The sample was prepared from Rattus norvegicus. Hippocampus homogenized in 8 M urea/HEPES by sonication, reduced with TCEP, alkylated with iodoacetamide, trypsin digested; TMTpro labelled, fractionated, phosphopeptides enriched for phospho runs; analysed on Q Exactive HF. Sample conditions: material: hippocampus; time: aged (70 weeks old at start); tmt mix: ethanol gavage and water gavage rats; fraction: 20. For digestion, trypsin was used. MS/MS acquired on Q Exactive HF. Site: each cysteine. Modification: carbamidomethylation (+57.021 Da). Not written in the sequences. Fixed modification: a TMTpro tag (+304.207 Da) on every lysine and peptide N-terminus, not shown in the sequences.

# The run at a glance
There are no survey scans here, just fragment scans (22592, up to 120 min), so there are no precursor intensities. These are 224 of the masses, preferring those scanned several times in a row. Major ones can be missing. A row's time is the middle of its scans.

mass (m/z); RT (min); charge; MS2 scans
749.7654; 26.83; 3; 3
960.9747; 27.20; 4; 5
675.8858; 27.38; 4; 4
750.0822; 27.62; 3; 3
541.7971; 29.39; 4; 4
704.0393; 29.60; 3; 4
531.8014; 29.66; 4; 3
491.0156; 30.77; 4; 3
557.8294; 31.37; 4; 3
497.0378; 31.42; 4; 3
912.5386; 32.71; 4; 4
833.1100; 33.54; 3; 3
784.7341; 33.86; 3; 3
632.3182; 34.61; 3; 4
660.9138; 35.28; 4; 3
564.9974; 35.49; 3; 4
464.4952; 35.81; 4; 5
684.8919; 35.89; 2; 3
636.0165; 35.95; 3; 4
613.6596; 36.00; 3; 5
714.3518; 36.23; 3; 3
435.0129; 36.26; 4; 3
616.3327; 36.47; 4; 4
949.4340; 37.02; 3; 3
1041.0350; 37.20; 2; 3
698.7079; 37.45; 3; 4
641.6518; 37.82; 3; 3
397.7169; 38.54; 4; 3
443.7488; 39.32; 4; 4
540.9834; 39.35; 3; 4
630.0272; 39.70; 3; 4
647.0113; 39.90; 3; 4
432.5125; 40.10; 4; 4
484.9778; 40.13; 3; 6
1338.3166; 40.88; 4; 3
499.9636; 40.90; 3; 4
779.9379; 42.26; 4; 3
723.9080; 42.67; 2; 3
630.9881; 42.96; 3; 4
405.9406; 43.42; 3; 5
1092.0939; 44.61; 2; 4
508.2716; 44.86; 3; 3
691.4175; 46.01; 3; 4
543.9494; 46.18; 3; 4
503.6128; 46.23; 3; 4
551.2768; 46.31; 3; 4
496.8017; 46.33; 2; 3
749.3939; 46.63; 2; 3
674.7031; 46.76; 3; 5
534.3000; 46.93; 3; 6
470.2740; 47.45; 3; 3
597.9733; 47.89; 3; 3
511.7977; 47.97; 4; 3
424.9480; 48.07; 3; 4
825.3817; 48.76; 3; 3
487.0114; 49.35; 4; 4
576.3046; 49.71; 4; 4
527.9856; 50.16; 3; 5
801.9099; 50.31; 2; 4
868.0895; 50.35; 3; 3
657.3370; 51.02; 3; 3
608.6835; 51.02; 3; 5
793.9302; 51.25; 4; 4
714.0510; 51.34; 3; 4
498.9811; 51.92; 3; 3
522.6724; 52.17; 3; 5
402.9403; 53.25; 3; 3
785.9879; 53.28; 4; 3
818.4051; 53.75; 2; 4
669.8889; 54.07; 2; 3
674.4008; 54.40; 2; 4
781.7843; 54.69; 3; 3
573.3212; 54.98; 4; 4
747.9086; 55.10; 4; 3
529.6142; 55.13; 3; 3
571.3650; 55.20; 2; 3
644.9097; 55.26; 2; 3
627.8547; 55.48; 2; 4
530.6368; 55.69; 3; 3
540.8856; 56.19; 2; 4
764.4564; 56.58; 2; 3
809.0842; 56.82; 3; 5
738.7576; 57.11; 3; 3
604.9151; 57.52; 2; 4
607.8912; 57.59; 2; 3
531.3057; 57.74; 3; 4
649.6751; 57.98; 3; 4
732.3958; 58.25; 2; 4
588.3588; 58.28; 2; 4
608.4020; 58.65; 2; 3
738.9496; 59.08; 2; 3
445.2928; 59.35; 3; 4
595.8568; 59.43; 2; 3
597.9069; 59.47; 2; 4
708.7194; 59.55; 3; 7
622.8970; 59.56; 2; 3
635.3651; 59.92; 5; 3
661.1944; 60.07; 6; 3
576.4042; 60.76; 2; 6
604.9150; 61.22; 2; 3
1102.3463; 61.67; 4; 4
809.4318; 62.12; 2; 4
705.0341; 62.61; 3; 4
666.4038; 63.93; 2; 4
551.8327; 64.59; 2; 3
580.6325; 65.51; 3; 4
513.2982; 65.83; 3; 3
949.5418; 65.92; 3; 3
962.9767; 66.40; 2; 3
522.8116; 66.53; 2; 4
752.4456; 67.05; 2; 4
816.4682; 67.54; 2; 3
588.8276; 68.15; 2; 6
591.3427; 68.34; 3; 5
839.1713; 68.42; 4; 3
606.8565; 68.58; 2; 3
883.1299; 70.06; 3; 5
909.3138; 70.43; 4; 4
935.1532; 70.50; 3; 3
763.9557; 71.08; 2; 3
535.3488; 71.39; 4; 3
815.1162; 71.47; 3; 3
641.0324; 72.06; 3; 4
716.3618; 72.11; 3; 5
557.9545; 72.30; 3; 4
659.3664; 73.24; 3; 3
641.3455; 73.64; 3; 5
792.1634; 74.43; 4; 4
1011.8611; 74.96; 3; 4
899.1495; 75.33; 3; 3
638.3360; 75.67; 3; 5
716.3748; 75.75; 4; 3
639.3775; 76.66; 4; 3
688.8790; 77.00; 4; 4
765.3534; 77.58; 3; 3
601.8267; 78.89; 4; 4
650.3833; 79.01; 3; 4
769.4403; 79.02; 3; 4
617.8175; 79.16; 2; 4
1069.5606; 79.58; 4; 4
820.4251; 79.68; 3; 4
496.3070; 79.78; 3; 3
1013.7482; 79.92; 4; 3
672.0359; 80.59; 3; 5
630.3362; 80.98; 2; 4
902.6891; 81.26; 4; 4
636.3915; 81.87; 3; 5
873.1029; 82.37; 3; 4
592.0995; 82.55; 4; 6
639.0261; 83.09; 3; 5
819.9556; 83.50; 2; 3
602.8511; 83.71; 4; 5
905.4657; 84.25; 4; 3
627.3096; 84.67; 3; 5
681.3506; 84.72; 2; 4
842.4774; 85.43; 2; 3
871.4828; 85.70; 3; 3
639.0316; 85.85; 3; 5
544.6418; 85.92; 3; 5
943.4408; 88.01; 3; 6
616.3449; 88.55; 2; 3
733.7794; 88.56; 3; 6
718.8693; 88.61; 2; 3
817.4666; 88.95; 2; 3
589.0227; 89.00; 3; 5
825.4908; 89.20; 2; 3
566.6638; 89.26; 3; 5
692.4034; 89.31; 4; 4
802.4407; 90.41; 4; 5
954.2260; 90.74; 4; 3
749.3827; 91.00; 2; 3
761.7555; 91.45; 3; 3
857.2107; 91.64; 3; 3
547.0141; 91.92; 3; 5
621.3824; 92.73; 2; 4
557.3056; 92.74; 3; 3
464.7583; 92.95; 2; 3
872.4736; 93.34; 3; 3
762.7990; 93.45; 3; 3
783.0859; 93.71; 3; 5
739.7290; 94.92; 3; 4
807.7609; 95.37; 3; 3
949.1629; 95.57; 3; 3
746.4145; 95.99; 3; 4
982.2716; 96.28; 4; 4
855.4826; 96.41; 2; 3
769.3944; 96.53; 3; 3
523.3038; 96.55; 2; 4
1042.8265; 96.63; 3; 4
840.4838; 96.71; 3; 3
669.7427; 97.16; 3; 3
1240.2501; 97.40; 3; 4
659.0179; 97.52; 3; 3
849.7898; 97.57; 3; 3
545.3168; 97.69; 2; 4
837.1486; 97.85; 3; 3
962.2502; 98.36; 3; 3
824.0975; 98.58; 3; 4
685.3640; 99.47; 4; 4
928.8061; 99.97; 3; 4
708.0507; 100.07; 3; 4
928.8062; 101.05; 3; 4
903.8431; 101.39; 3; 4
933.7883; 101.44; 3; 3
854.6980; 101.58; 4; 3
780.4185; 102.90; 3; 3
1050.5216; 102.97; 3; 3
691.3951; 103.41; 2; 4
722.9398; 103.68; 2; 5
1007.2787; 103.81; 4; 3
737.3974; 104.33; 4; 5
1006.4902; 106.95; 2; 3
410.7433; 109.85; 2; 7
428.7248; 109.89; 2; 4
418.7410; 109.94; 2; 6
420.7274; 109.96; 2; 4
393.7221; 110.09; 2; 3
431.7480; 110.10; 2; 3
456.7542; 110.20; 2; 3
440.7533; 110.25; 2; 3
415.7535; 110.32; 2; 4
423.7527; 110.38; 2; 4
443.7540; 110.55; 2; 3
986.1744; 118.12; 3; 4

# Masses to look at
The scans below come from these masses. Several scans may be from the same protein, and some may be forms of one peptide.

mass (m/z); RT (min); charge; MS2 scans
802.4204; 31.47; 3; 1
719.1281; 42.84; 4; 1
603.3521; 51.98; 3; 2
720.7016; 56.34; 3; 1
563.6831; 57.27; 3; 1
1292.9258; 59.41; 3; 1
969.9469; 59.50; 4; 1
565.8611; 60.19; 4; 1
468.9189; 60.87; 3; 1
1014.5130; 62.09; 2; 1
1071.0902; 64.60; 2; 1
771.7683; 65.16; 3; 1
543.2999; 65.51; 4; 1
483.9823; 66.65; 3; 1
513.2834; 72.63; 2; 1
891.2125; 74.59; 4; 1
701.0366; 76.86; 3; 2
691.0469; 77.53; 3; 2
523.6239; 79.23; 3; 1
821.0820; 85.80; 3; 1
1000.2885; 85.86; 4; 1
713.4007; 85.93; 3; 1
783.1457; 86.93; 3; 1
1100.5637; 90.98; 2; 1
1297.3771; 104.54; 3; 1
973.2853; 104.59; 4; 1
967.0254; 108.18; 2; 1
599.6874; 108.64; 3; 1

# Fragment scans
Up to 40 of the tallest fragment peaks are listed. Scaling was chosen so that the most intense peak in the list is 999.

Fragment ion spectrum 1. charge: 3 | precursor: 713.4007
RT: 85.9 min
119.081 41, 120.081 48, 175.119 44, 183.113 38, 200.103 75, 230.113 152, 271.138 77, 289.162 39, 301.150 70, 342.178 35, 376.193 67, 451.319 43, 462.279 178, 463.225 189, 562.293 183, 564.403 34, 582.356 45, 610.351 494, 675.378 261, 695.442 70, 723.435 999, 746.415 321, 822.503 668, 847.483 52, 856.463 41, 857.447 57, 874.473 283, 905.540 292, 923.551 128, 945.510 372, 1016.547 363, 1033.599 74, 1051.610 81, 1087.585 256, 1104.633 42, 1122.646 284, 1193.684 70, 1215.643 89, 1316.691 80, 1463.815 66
Labelled peaks: 120.081: immonium F | 175.119: y1+ | 200.103: internal QA | 230.113: internal TQ | 271.138: internal QAA | 289.162: y3+ | 301.150: internal TQA | 342.178: internal QAAA | 376.193: y4+ | 463.225: y5+ | 562.293: y6+ | 582.356: a3+ | 610.351: b3+ | 675.378: y7+ | 695.442: a4+ | 723.435: b4+ | 746.415: y8+ | 822.503: b5+ | 856.463: y9-H2O+ | 857.447: y9-NH3+ | 874.473: y9+ | 905.540: b6-H2O+ | 923.551: b6+ | 945.510: y10+ | 1016.547: y11+ | 1033.599: b7-H2O+ | 1051.610: b7+ | 1087.585: y12+ | 1104.633: b8-H2O+ | 1122.646: b8+ | 1193.684: b9+ | 1215.643: y13+ | 1316.691: y14+ | 1463.815: b12+
Plausible peptides:
#1 GTFLVTQAAAQALVSSGGR (secure)

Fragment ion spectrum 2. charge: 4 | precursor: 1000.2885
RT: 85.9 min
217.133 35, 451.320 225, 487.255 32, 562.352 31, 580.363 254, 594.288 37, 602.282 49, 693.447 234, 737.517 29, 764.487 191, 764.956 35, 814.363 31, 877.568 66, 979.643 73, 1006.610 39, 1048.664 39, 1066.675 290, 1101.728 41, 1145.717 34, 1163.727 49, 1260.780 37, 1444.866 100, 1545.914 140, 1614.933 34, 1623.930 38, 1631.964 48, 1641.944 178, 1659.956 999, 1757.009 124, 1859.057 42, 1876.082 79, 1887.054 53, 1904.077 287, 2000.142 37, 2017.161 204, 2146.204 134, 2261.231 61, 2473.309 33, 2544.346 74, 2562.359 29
Labelled peaks: 451.320: y1+ | 487.255: internal PFLE | 562.352: y2-H2O+ | 580.363: y2+ | 594.288: internal PPPSTN | 602.282: internal PFLED | 693.447: y3+ | 737.517: b1+ | 764.487: y4+ | 877.568: y5+ | 979.643: b3+ | 1006.610: y6+ | 1048.664: b4-H2O+ | 1066.675: b4+ | 1145.717: b5-H2O+ | 1163.727: b5+ | 1260.780: b6+ | 1444.866: b8+ | 1545.914: b9+ | 1631.964: a10+ | 1641.944: b10-H2O+ | 1659.956: b10+ | 1757.009: b11+ | 1876.082: a12+ | 1887.054: b12-NH3+ | 1904.077: b12+ | 2000.142: b13-NH3+ | 2017.161: b13+ | 2146.204: b14+ | 2261.231: b15+ | 2473.309: b17-H2O+ | 2544.346: b18-H2O+ | 2562.359: b18+
Plausible peptides:
#1 KLESPPPSTNPFLEDETAAETEELALEK (secure)

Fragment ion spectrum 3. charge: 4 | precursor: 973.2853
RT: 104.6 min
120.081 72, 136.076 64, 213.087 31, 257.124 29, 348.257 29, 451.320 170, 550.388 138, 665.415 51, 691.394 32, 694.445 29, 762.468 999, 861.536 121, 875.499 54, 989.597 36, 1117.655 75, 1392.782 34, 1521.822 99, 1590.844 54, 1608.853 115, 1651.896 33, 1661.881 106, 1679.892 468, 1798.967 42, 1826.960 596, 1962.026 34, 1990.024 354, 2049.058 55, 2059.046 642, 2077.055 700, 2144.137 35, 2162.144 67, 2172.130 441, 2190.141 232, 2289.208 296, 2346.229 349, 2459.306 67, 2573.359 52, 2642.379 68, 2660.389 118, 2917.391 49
Labelled peaks: 120.081: immonium F | 136.076: immonium Y | 213.087: internal PD | 257.124: internal GAQ | 348.257: a1+ | 451.320: y1+ | 550.388: y2+ | 665.415: y3+ | 691.394: b4+ | 762.468: y4+ | 861.536: y5+ | 989.597: y6+ | 1117.655: y8+ | 1392.782: b10+ | 1521.822: b11+ | 1590.844: b12-H2O+ | 1608.853: b12+ | 1651.896: a13+ | 1661.881: b13-H2O+ | 1679.892: b13+ | 1798.967: a14+ | 1826.960: b14+ | 1962.026: a15+ | 1990.024: b15+ | 2049.058: a16+ | 2059.046: b16-H2O+ | 2077.055: b16+ | 2162.144: a17+ | 2172.130: b17-H2O+ | 2190.141: b17+ | 2289.208: b18+ | 2346.229: b19+ | 2459.306: b20+ | 2573.359: b21+ | 2642.379: b22-H2O+ | 2660.389: b22+
Plausible peptides:
#1 ASLDRPFTSLESAFYSIVGLNSLGAQVPDVK (secure)

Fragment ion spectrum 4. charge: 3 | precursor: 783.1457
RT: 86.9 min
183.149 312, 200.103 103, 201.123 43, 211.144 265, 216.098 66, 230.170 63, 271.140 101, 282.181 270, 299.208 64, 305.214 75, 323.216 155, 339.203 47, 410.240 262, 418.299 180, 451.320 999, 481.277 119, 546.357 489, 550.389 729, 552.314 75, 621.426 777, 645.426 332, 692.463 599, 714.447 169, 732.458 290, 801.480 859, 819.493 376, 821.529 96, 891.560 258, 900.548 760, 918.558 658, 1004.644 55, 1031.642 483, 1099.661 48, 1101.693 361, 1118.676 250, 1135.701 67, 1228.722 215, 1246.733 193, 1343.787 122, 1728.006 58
Labelled peaks: 183.149: internal PL-CO | 200.103: internal AQ | 201.123: internal LS | 211.144: internal PL | 216.098: internal SQ | 271.140: internal AQA | 282.181: internal PLA | 305.214: cleaved tag | 339.203: internal QPL | 410.240: internal QPLA | 418.299: b1+ | 451.320: y1+ | 481.277: internal PLAQA | 546.357: b2+ | 550.389: y2+ | 552.314: internal PLAQAA | 621.426: y3+ | 645.426: b3+ | 692.463: y4+ | 714.447: b4-H2O+ | 732.458: b4+ | 801.480: b5-H2O+ | 819.493: b5+ | 891.560: y6+ | 900.548: b6-H2O+ | 918.558: b6+ | 1004.644: y7+ | 1031.642: b7+ | 1101.693: y8+ | 1118.676: b8+ | 1228.722: b9-H2O+ | 1246.733: b9+ | 1343.787: b10+
Plausible peptides:
#1 LQVSSVLSQPLAQAAVK (secure)

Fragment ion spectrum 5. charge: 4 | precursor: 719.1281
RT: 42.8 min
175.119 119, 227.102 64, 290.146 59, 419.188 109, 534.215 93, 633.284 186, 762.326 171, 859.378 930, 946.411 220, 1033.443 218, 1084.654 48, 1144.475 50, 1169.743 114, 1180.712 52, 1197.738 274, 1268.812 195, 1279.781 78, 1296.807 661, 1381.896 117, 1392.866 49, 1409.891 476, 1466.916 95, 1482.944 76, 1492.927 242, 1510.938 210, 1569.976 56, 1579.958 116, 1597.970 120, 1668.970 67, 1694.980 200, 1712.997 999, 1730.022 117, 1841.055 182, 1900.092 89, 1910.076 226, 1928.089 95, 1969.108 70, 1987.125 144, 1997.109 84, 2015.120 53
Labelled peaks: 175.119: y1+ | 227.102: internal PE | 290.146: y2+ | 419.188: y3+ | 534.215: y4+ | 633.284: y5+ | 762.326: y6+ | 859.378: y7+ | 946.411: y8+ | 1033.443: y9+ | 1084.654: b7+ | 1144.475: y10-NH3+ | 1169.743: a8+ | 1180.712: b8-NH3+ | 1197.738: b8+ | 1268.812: a9+ | 1279.781: b9-NH3+ | 1296.807: b9+ | 1381.896: a10+ | 1392.866: b10-NH3+ | 1409.891: b10+ | 1482.944: a11+ | 1492.927: b11-H2O+ | 1510.938: b11+ | 1569.976: a12+ | 1579.958: b12-H2O+ | 1597.970: b12+ | 1694.980: b13-H2O+ | 1712.997: b13+ | 1841.055: b14+ | 1900.092: a15+ | 1910.076: b15-H2O+ | 1928.089: b15+ | 1987.125: a16+ | 1997.109: b16-H2O+ | 2015.120: b16+
Plausible peptides:
#1 RRPTPATLVLTSDQSSPEVDEDR (secure)

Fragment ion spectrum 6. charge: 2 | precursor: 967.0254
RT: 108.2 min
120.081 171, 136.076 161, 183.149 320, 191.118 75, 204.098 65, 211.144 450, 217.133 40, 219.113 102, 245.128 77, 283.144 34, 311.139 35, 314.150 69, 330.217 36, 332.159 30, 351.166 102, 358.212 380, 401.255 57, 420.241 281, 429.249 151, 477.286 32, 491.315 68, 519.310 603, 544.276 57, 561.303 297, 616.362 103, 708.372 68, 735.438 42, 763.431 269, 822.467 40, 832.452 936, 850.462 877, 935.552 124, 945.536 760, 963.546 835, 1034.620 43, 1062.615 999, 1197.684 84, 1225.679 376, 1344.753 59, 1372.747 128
Labelled peaks: 120.081: immonium F | 136.076: immonium Y | 183.149: internal PL-CO | 191.118: internal FA-CO | 204.098: y2+ | 211.144: internal PL | 217.133: internal PF-CO | 219.113: internal FA | 245.128: internal PF | 283.144: internal YF-CO | 311.139: internal YF | 314.150: internal PFS-H2O | 332.159: internal PFS | 351.166: y3+ | 358.212: internal FPL | 420.241: b1+ | 429.249: internal PLFA | 491.315: a2+ | 519.310: b2+ | 544.276: y5-NH3+ | 561.303: y5+ | 616.362: b3+ | 708.372: y6+ | 735.438: a4+ | 763.431: b4+ | 822.467: a5+ | 832.452: b5-H2O+ | 850.462: b5+ | 935.552: a6+ | 945.536: b6-H2O+ | 963.546: b6+ | 1034.620: a7+ | 1062.615: b7+ | 1197.684: a8+ | 1225.679: b8+ | 1344.753: a9+ | 1372.747: b9+
Plausible peptides:
#1 DVPFSIVYFPLFAN (secure)

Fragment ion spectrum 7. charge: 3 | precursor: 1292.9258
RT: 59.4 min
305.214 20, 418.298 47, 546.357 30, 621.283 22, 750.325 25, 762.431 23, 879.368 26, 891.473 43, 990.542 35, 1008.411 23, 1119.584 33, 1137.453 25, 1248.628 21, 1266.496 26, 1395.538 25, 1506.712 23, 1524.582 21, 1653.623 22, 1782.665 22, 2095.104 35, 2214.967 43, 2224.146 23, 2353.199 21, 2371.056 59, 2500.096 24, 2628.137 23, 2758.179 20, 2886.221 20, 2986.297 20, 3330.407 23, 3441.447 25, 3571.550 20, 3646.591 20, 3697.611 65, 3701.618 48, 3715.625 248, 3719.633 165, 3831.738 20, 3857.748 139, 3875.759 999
Labelled peaks: 305.214: cleaved tag | 418.298: b1+ | 546.357: b2+ | 621.283: y5+ | 750.325: y6+ | 762.431: b4+ | 879.368: y7+ | 891.473: b5+ | 990.542: b6+ | 1008.411: y8+ | 1119.584: b7+ | 1137.453: y9+ | 1248.628: b8+ | 1266.496: y10+ | 1395.538: y11+ | 1506.712: b10+ | 1524.582: y12+ | 1653.623: y13+ | 1782.665: y14+ | 2095.104: b13+ | 2214.967: y15+ | 2224.146: b14+ | 2353.199: b15+ | 2371.056: y17+ | 2500.096: y18+ | 2758.179: y20+ | 2986.297: y22+ | 3441.447: y26-H2O+
Plausible peptides:
#1 LQSEEVEEEEGVKEEEEEEEEEEETSR (secure)

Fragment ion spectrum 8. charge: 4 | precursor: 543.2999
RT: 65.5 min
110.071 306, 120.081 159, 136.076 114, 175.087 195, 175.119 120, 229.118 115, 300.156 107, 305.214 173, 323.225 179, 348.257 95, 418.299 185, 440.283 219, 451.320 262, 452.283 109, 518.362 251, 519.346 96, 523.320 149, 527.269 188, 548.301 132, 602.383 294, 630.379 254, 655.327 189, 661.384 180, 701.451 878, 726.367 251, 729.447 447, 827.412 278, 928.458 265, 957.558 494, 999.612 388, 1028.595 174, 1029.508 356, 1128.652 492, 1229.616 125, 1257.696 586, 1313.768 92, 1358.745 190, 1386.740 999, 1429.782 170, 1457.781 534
Labelled peaks: no assignments
Plausible peptides: not identified

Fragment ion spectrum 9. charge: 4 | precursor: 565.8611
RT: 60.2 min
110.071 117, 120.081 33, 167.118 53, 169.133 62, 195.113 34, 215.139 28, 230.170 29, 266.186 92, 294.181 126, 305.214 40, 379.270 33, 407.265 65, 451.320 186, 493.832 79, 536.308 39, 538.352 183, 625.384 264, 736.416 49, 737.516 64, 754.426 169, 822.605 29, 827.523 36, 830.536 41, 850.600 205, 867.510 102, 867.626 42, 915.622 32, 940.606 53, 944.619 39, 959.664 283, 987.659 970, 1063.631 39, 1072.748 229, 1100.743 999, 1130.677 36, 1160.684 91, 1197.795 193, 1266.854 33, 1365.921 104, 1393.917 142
Labelled peaks: 110.071: immonium H | 167.118: internal PP-CO | 195.113: internal PP | 294.181: internal PPV | 305.214: cleaved tag | 407.265: internal LPPV | 451.320: y1+ | 536.308: internal PPVLE | 538.352: y2+ | 625.384: y3+ | 736.416: y4-H2O+ | 737.516: b1+ | 754.426: y4+ | 822.605: a2+ | 850.600: b2+ | 867.510: y5+ | 959.664: a3+ | 987.659: b3+ | 1063.631: y7+ | 1072.748: a4+ | 1100.743: b4+ | 1160.684: y8+ | 1197.795: b5+ | 1365.921: a7+ | 1393.917: b7+
Plausible peptides:
#1 KLHLPPVLESSK (secure)

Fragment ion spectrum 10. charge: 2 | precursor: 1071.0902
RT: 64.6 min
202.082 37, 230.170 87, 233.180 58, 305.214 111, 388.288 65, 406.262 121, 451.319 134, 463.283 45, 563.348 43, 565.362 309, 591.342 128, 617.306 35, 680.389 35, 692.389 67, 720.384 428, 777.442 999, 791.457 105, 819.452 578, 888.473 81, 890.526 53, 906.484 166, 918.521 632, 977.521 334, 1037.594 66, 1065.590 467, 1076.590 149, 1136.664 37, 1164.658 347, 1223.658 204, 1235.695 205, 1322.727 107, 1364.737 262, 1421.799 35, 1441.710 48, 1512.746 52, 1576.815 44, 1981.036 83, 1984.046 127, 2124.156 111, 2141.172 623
Labelled peaks: 305.214: cleaved tag | 406.262: b1+ | 451.319: y1+ | 463.283: b2+ | 563.348: a3+ | 565.362: y2+ | 591.342: b3+ | 680.389: y3+ | 692.389: a4+ | 720.384: b4+ | 777.442: y4+ | 791.457: a5+ | 819.452: b5+ | 888.473: y5-H2O+ | 890.526: a6+ | 906.484: y5+ | 918.521: b6+ | 977.521: y6+ | 1037.594: a7+ | 1065.590: b7+ | 1076.590: y7+ | 1136.664: a8+ | 1164.658: b8+ | 1223.658: y8+ | 1235.695: b9+ | 1322.727: y9+ | 1364.737: b10+ | 1421.799: y10+ | 1576.815: b12+ | 2141.172: precursor+
Plausible peptides:
#1 TGQEVVFVAEPDNK (secure)

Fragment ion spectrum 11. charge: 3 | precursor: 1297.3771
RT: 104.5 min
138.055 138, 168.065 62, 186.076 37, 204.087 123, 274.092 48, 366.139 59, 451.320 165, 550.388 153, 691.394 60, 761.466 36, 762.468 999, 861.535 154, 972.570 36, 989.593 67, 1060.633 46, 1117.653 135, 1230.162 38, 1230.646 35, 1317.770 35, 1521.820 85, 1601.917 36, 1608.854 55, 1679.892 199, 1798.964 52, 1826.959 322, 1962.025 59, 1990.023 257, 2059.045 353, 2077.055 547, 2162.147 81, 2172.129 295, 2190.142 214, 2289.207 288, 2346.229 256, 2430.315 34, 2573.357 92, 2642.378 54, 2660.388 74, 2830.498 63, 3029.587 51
Same neutral mass as scan 3, in a different charge state and at about the same time. The peaks in common include scan 3's b21+, b22+, y1+, y2+, y4+, y5+, y6+ and y8+.
Labelled peaks: 451.320: y1+ | 550.388: y2+ | 691.394: b4+ | 762.468: y4+ | 861.535: y5+ | 972.570: y6-NH3+ | 989.593: y6+ | 1060.633: y7+ | 1117.653: y8+ | 1230.162: b20++ | 1317.770: y10+ | 1521.820: b11+ | 1601.917: y13+ | 1608.854: b12+ | 1679.892: b13+ | 1798.964: a14+ | 1826.959: b14+ | 1962.025: a15+ | 1990.023: b15+ | 2059.045: b16-H2O+ | 2077.055: b16+ | 2162.147: a17+ | 2172.129: b17-H2O+ | 2190.142: b17+ | 2289.207: b18+ | 2346.229: b19+ | 2573.357: b21+ | 2642.378: b22-H2O+ | 2660.388: b22+ | 2830.498: b24+ | 3029.587: b26+
Plausible peptides:
#1 ASLDRPFTSLESAFYSIVGLNSLGAQVPDVK (secure)

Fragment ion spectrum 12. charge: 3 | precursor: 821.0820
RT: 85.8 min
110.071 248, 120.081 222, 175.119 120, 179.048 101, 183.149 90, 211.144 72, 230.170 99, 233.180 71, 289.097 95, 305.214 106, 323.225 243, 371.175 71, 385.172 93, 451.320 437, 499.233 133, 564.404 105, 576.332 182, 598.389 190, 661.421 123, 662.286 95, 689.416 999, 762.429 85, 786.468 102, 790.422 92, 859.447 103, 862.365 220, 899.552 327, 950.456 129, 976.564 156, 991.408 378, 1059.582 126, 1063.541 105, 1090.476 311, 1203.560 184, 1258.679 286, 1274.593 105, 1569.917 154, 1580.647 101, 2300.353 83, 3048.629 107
Labelled peaks: 175.119: y1+ | 183.149: internal LP-CO | 211.144: internal LP | 289.097: internal CQ | 305.214: cleaved tag | 371.175: internal PLC | 499.233: internal PLCQ | 576.332: b3+ | 661.421: a4+ | 662.286: y6+ | 689.416: b4+ | 786.468: b5+ | 862.365: y8+ | 899.552: b6+ | 991.408: y9+ | 1059.582: b7+ | 1090.476: y10+ | 1203.560: y11+ | 1258.679: b9+ | 1274.593: y12+
Plausible peptides:
#1 DVGLPLCQALVEAENGNSDR (secure)

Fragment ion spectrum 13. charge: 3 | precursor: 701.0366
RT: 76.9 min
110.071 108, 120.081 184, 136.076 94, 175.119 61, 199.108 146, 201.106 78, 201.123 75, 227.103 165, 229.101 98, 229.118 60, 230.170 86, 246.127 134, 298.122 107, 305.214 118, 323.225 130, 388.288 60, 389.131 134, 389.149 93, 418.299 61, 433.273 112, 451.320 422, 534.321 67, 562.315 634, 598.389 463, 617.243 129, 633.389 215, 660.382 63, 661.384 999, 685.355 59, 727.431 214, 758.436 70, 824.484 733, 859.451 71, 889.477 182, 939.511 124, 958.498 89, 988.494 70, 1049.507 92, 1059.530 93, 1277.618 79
Labelled peaks: 120.081: immonium F | 199.108: internal PE-CO | 201.106: internal PM-CO | 201.123: internal EV-CO | 227.103: internal PE | 229.101: internal PM | 229.118: internal EV | 305.214: cleaved tag | 389.131: internal PMC | 389.149: internal CID | 433.273: b1+ | 451.320: y1+ | 534.321: a2+ | 562.315: b2+ | 598.389: y2+ | 617.243: internal PMCID | 633.389: a3+ | 661.384: b3+ | 727.431: y3+ | 758.436: b4+ | 824.484: y4+ | 889.477: b5+ | 939.511: y5+ | 1049.507: b6+ | 1277.618: b8+
Plausible peptides:
#1 QEVPMCIDPEFK (secure)

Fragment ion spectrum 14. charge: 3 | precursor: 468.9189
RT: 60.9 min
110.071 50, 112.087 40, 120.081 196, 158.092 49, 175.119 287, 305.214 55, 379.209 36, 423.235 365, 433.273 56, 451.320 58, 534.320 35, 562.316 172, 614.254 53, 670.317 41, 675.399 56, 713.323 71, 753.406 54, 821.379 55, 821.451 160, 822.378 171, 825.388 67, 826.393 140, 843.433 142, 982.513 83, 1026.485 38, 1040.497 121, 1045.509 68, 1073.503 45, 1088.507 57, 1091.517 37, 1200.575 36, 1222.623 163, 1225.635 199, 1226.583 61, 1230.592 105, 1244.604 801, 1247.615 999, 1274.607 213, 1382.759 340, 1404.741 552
Labelled peaks: 112.087: immonium R-NH3 | 120.081: immonium F | 158.092: y1-NH3+ | 175.119: y1+ | 305.214: cleaved tag | 423.235: y3+ | 433.273: b2+ | 534.320: a3+ | 562.316: b3+ | 614.254: y5-NH3+ | 675.399: b4+ | 713.323: y6-NH3+ | 843.433: y7+ | 982.513: b7+ | 1026.485: y9-NH3+ | 1404.741: precursor+
Plausible peptides:
#1 GAEIVADTFR, carrying a sodium ion in place of a proton (+21.982 Da) at an undetermined site (probable)

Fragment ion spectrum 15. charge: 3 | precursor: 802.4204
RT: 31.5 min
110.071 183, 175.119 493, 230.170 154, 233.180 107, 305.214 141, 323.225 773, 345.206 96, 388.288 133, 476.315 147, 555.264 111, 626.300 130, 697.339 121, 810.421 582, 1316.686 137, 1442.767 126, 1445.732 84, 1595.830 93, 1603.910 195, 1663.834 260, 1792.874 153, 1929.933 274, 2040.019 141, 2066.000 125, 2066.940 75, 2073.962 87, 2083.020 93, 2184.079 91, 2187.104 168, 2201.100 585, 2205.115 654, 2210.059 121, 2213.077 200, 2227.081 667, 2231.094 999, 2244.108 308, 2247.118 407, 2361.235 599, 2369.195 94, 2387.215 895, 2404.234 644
Labelled peaks: no assignments
Plausible peptides: no confident match

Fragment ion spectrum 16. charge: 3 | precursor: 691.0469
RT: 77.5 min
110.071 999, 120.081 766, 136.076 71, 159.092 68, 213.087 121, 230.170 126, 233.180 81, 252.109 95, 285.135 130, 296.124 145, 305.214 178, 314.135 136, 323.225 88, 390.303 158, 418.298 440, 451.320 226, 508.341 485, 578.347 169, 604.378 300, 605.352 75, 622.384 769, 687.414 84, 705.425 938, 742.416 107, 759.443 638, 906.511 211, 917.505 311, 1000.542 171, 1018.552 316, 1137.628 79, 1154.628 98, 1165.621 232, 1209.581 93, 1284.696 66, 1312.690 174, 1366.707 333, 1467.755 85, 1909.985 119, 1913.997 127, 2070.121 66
Labelled peaks: 110.071: immonium H | 120.081: immonium F | 159.092: immonium W | 213.087: internal PD | 252.109: internal HN | 285.135: internal FH | 296.124: internal TPD-H2O | 305.214: cleaved tag | 314.135: internal TPD | 390.303: a1+ | 418.298: b1+ | 451.320: y1+ | 508.341: y2+ | 604.378: b2+ | 605.352: y3-NH3+ | 622.384: y3+ | 687.414: b3-H2O+ | 705.425: b3+ | 742.416: y4-NH3+ | 759.443: y4+ | 906.511: y5+ | 917.505: b5+ | 1000.542: b6-H2O+ | 1018.552: b6+ | 1137.628: a7+ | 1154.628: y7+ | 1165.621: b7+ | 1284.696: a8+ | 1312.690: b8+ | 1366.707: y9+ | 1467.755: y10+
Plausible peptides:
#1 IWTPDTFFHNGK (secure)

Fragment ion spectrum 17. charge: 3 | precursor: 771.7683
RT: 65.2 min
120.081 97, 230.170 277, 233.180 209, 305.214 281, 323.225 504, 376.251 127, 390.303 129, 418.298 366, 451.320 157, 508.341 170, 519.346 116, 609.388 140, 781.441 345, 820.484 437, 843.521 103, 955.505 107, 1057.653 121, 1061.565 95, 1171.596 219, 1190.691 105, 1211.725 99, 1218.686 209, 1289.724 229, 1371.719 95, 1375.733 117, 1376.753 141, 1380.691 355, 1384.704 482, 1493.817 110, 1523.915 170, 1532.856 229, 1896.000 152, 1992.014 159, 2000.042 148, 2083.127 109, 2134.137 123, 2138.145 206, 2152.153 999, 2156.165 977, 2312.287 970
Labelled peaks: 120.081: immonium F | 305.214: cleaved tag | 390.303: a1+ | 418.298: b1+ | 451.320: y1+ | 519.346: a2+ | 609.388: y3+ | 781.441: b4+ | 1532.856: y9+ | 1896.000: y12+
Plausible peptides:
#1 LESFM[Oxidation]ETGKGASK (probable)

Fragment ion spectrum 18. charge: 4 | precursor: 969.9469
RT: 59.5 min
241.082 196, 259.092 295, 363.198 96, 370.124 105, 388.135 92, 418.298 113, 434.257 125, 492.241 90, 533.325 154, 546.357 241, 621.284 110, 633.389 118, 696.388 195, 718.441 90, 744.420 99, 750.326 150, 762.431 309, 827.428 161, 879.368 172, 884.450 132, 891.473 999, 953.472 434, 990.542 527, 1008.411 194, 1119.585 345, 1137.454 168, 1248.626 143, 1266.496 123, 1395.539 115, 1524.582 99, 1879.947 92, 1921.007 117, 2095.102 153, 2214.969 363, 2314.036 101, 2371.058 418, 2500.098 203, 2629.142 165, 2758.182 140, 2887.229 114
The same neutral mass as scan 7, in a different charge state and at about the same time. Shared peaks include that scan's y9+, y10+, y11+, y12+, y15+, y17+, y18+ and y20+.
Labelled peaks: 241.082: internal EE-H2O | 259.092: internal EE | 363.198: y3+ | 370.124: internal EEE-H2O | 388.135: internal EEE | 418.298: b1+ | 492.241: y4+ | 546.357: b2+ | 621.284: y5+ | 633.389: b3+ | 718.441: internal EGVK | 744.420: b4-H2O+ | 750.326: y6+ | 762.431: b4+ | 879.368: y7+ | 891.473: b5+ | 990.542: b6+ | 1008.411: y8+ | 1119.585: b7+ | 1137.454: y9+ | 1248.626: b8+ | 1266.496: y10+ | 1395.539: y11+ | 1524.582: y12+ | 2095.102: b13+ | 2214.969: y15+ | 2314.036: y16+ | 2371.058: y17+ | 2500.098: y18+ | 2629.142: y19+ | 2758.182: y20+ | 2887.229: y21+
Plausible peptides:
#1 LQSEEVEEEEGVKEEEEEEEEEEETSR (secure)

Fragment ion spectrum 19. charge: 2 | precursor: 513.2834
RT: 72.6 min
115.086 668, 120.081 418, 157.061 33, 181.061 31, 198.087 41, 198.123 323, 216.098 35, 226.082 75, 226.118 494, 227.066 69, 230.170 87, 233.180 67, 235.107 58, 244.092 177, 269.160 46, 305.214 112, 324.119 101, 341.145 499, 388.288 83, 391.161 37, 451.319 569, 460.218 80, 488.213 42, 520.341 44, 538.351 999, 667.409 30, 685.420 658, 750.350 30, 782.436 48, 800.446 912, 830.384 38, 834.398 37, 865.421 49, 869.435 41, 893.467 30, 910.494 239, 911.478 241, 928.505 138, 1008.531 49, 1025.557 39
Labelled peaks: no assignments
Plausible peptides: none found

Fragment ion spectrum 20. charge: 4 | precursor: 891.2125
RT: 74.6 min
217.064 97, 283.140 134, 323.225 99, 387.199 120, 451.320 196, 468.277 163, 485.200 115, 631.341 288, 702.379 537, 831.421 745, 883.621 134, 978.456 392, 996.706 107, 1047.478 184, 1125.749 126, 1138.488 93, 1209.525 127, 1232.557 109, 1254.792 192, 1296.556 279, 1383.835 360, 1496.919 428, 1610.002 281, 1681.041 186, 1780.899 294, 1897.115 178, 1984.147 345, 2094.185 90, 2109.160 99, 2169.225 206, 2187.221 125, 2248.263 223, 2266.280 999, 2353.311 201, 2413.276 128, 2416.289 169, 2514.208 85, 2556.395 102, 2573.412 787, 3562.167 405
Labelled peaks: 283.140: internal PGQ | 451.320: y1+ | 468.277: b1+ | 485.200: internal PGQSD | 631.341: b2+ | 702.379: b3+ | 831.421: b4+ | 883.621: y2+ | 978.456: b5+ | 996.706: y3+ | 1125.749: y4+ | 1138.488: b6+ | 1209.525: b7+ | 1232.557: b8-CH4SO+ | 1254.792: y5+ | 1296.556: b8+ | 1383.835: y6+ | 1496.919: y7+ | 1610.002: y8+ | 1681.041: y9+ | 1897.115: y11+ | 1984.147: y12+ | 2094.185: y13-H2O+ | 2169.225: y14+ | 2248.263: y15-H2O+ | 2266.280: y15+ | 2353.311: y16+
Plausible peptides:
#1 YYAEM[Oxidation]CASPGQSDTALLEEELKK (secure)

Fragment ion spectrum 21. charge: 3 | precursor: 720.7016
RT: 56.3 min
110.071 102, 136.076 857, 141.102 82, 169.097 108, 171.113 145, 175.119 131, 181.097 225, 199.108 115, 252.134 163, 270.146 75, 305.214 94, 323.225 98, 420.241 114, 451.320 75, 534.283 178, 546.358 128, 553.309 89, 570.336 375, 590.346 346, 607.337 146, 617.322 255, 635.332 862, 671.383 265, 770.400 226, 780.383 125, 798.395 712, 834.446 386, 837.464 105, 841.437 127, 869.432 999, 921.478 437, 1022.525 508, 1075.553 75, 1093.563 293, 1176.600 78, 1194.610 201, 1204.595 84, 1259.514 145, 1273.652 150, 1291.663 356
Labelled peaks: 136.076: immonium Y | 141.102: internal AP-CO | 169.097: internal AP | 171.113: internal PT-CO | 175.119: y1+ | 181.097: internal PT-H2O | 199.108: internal PT | 252.134: internal APT-H2O | 270.146: internal APT | 305.214: cleaved tag | 420.241: b1+ | 534.283: b2+ | 553.309: y5-NH3+ | 570.336: y5+ | 607.337: a3+ | 617.322: b3-H2O+ | 635.332: b3+ | 671.383: y6+ | 770.400: a4+ | 780.383: b4-H2O+ | 798.395: b4+ | 834.446: y7+ | 841.437: a5+ | 869.432: b5+ | 921.478: y8+ | 1022.525: y9+ | 1075.553: y10-H2O+ | 1093.563: y10+ | 1176.600: y11-H2O+ | 1194.610: y11+ | 1273.652: y12-H2O+ | 1291.663: y12+
Plausible peptides:
#1 N[Deamidated]NTYAPTATSYTPNLAR (probable)
#2 NN[Deamidated]TYAPTATSYTPNLAR (outside chance)

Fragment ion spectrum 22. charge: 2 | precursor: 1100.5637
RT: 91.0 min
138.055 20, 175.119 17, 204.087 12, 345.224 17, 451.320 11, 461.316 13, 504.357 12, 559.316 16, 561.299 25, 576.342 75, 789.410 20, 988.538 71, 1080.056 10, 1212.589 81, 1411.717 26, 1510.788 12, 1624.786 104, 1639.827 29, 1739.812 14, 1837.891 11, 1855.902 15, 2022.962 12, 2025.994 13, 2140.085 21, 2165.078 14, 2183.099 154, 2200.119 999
Labelled peaks: 175.119: y1+ | 345.224: y3+ | 461.316: b1+ | 559.316: b2-NH3+ | 561.299: y5+ | 576.342: b2+ | 789.410: y7+ | 988.538: b6+ | 1212.589: y10+ | 1411.717: b9+ | 1510.788: b10+ | 1624.786: y14+ | 1639.827: b11+ | 1739.812: y15+ | 1837.891: b13-H2O+ | 1855.902: b13+ | 2025.994: b15+ | 2200.119: precursor+
Plausible peptides:
#1 RDPLSDFFEVESELGR (secure)

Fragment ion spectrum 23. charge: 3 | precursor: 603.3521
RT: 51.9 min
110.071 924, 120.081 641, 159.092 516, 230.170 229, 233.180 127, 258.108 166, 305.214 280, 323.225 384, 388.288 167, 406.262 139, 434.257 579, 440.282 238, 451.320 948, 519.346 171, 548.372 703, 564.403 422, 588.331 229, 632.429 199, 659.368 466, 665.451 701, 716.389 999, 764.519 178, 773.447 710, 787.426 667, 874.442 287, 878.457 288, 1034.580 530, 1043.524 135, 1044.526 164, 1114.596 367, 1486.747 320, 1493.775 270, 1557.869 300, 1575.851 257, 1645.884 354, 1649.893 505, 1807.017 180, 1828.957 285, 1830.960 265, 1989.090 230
Labelled peaks: 305.214: cleaved tag | 406.262: a1+ | 434.257: b1+ | 451.320: y1+ | 564.403: y2+ | 588.331: b3+ | 659.368: b4+ | 665.451: y3+ | 716.389: b5+ | 764.519: y4+ | 787.426: b6+ | 1044.526: b8+
Plausible peptides:
#1 EPGAGAQEVTLK (secure)

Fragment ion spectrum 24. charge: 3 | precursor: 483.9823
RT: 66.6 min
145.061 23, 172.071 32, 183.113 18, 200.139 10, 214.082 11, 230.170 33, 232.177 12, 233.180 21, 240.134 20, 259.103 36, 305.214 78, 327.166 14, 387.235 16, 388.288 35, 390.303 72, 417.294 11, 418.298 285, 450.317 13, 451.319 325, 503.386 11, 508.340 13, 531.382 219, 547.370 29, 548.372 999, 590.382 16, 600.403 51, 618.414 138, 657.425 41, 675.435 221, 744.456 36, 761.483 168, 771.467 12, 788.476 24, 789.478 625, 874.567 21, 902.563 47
Labelled peaks: 145.061: internal SG | 172.071: internal GN | 259.103: internal SGN | 305.214: cleaved tag | 390.303: a1+ | 418.298: b1+ | 451.319: y1+ | 503.386: a2+ | 531.382: b2+ | 548.372: y2+ | 600.403: b3-H2O+ | 618.414: b3+ | 657.425: b4-H2O+ | 675.435: b4+ | 761.483: a5+ | 771.467: b5-H2O+ | 789.478: b5+ | 874.567: a6+ | 902.563: b6+
Plausible peptides:
#1 ILSGNLPK (secure)

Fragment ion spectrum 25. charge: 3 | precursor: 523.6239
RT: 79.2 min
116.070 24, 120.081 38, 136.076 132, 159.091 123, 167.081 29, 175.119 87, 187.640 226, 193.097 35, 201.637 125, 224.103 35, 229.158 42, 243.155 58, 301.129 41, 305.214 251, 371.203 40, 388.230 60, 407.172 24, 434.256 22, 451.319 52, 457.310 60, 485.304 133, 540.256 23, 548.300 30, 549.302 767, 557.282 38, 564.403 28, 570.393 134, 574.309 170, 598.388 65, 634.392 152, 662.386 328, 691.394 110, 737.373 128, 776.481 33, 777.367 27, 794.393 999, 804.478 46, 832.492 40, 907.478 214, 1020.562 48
Labelled peaks: 136.076: immonium Y | 159.091: immonium W | 175.119: y1+ | 301.129: internal WN | 305.214: cleaved tag | 371.203: y3-NH3+ | 388.230: y3+ | 407.172: internal GYW | 485.304: b2-CH4SO+ | 549.302: b2+ | 557.282: y4-NH3+ | 574.309: y4+ | 598.388: b3-CH4SO+ | 634.392: a3+ | 662.386: b3+ | 737.373: y5+ | 777.367: y6-NH3+ | 794.393: y6+ | 832.492: b5+ | 907.478: y7+ | 1020.562: y8+
Plausible peptides:
#1 PM[Oxidation]ILGYWNVR (secure)

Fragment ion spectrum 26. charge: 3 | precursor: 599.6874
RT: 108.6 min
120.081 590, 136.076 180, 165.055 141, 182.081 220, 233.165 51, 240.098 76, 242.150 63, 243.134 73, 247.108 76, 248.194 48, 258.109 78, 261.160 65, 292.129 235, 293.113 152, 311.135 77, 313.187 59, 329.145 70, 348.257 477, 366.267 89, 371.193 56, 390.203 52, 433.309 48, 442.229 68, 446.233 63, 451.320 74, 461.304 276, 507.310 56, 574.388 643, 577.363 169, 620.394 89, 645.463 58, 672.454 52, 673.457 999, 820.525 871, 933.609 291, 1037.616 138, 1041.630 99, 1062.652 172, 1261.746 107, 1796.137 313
Labelled peaks: 120.081: immonium F | 136.076: immonium Y | 182.081: y1+ | 233.165: internal FL-CO | 240.098: internal EQ-H2O | 242.150: internal IQ | 243.134: internal LE | 258.109: internal EQ | 261.160: internal FL | 292.129: y2-H2O+ | 293.113: y2-NH3+ | 311.135: internal EQA-H2O | 313.187: internal QAL | 329.145: internal EQA | 371.193: internal LEQ | 390.203: internal FLE | 433.309: a2+ | 442.229: internal LEQA | 461.304: b2+ | 574.388: b3+ | 645.463: a4+ | 673.457: b4+ | 820.525: b5+ | 933.609: b6+ | 1062.652: b7+ | 1261.746: b9+
Plausible peptides:
#1 GVLVFLEQALIQY (secure)

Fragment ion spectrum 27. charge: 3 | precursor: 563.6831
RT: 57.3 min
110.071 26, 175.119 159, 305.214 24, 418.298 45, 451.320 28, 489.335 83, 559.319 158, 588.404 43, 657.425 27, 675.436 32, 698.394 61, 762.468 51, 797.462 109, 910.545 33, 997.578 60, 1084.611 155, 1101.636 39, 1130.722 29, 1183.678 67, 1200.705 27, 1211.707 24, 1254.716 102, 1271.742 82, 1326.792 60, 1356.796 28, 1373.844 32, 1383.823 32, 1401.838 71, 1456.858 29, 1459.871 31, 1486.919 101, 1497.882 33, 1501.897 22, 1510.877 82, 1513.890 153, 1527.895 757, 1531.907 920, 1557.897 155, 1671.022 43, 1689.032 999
Labelled peaks: 175.119: y1+ | 305.214: cleaved tag | 418.298: b1+ | 489.335: b2+ | 559.319: y5+ | 588.404: b3+ | 657.425: b4-H2O+ | 675.436: b4+ | 698.394: y6-NH3+ | 762.468: b5+ | 797.462: y7-NH3+ | 910.545: y8-NH3+ | 997.578: y9-NH3+ | 1084.611: y10-NH3+ | 1101.636: y10+ | 1130.722: b8+ | 1183.678: y11-NH3+ | 1200.705: y11+ | 1254.716: y12-NH3+ | 1271.742: y12+ | 1373.844: a11+ | 1383.823: b11-H2O+ | 1401.838: b11+ | 1497.882: b12-NH3+ | 1689.032: precursor+
Plausible peptides:
#1 LAVSSIVRPSSIR (secure)

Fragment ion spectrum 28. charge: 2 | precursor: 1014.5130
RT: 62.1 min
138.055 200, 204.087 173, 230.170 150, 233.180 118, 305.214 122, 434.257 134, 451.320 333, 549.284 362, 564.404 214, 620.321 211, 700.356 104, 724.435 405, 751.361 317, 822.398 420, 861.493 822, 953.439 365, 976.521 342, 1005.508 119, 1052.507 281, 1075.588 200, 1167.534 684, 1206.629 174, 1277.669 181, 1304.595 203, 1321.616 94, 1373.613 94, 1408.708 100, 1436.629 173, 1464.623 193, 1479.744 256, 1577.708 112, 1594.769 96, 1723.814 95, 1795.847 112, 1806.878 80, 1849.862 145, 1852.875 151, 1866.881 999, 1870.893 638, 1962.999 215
Labelled peaks: 305.214: cleaved tag | 434.257: b1+ | 451.320: y1+ | 549.284: b2+ | 564.404: y2+ | 620.321: b3+ | 724.435: y3+ | 751.361: b4+ | 822.398: b5+ | 861.493: y4+ | 953.439: b6+ | 976.521: y5+ | 1005.508: precursor-H2O++ | 1052.507: b7+ | 1075.588: y6+ | 1167.534: b8+ | 1206.629: y7+ | 1277.669: y8+ | 1304.595: b9+ | 1408.708: y9+ | 1436.629: a10+ | 1464.623: b10+ | 1479.744: y10+ | 1577.708: b11+ | 1594.769: y11+
Plausible peptides:
#1 EDAMAMVDHCLK (secure)

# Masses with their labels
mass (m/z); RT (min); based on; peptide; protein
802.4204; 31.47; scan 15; unassigned; -
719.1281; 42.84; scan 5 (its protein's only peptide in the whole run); RRPTPATLVLTSDQSSPEVDEDR; Ppp1r1a (rests on one peptide)
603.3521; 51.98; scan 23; EPGAGAQEVTLK; Fam171a1
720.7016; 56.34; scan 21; N[Deamidated]NTYAPTATSYTPNLAR (site uncertain); Gabra1
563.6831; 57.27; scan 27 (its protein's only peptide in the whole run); LAVSSIVRPSSIR; Tamm41 (rests on one peptide)
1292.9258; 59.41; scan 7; LQSEEVEEEEGVKEEEEEEEEEEETSR; Camk4
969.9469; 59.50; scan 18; LQSEEVEEEEGVKEEEEEEEEEEETSR; Camk4
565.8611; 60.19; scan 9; KLHLPPVLESSK; Fam171a1
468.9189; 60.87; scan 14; GAEIVADTFR with a sodium ion in place of a proton (+21.982 Da); the site is not settled; Ddah2
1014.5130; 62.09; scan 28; EDAMAMVDHCLK; Matr3
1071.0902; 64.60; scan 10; TGQEVVFVAEPDNK; Rpn2
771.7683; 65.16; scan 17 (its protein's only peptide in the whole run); LESFM[Oxidation]ETGKGASK; Prkra (rests on one peptide)
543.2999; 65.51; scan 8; unassigned; -
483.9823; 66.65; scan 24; ILSGNLPK; Vps53
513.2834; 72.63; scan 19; unassigned; -
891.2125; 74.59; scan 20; YYAEM[Oxidation]CASPGQSDTALLEEELKK; Pgm2l1
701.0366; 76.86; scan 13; QEVPMCIDPEFK; Fam120b
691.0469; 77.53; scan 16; IWTPDTFFHNGK; Gabra1 (or a close relative)
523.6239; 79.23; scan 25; PM[Oxidation]ILGYWNVR; Gstm1
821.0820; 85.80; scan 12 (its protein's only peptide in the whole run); DVGLPLCQALVEAENGNSDR; Ttc38 (rests on one peptide)
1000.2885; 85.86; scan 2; KLESPPPSTNPFLEDETAAETEELALEK; Vps53
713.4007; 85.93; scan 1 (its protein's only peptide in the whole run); GTFLVTQAAAQALVSSGGR; Hsd17b8 (rests on one peptide)
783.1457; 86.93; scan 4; LQVSSVLSQPLAQAAVK; Rpn2
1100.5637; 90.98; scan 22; RDPLSDFFEVESELGR; Camk4
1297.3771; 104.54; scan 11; ASLDRPFTSLESAFYSIVGLNSLGAQVPDVK; Rpn2
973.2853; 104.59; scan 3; ASLDRPFTSLESAFYSIVGLNSLGAQVPDVK; Rpn2
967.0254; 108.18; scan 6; DVPFSIVYFPLFAN; Slc25a22
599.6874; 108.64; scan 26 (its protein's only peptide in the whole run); GVLVFLEQALIQY; Sars1 (rests on one peptide)

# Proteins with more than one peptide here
- Scans 2 and 24: 2 peptides of Vacuolar protein sorting-associated protein 53 homolog (Vps53, A6HGU5). These scans cover residues 374-401 and 512-519 of its 832 residues.
- Scans 3, 4, 10 and 11: 3 peptides of Dolichyl-diphosphooligosaccharide--protein glycosyltransferase subunit 2 (Rpn2, P25235). These scans cover residues 39-69, 290-306 and 443-456 of its 631 residues.
- Scans 7, 18 and 22: 2 peptides of Calcium/calmodulin-dependent protein kinase type IV (Camk4, P13234). These scans cover residues 35-50 and 390-416 of its 474 residues.
- Scans 9 and 23: 2 peptides of Family with sequence similarity 171, member A1 (Fam171a1, A0A8I6AEW7). These scans cover residues 26-37 and 341-352 of its 893 residues.
- Scans 16 and 21: 2 peptides of Gamma-aminobutyric acid receptor subunit alpha-1 (Gabra1, P62813). These scans cover residues 120-131 and 364-380 of its 455 residues. 1 of the peptides could also come from a close relative.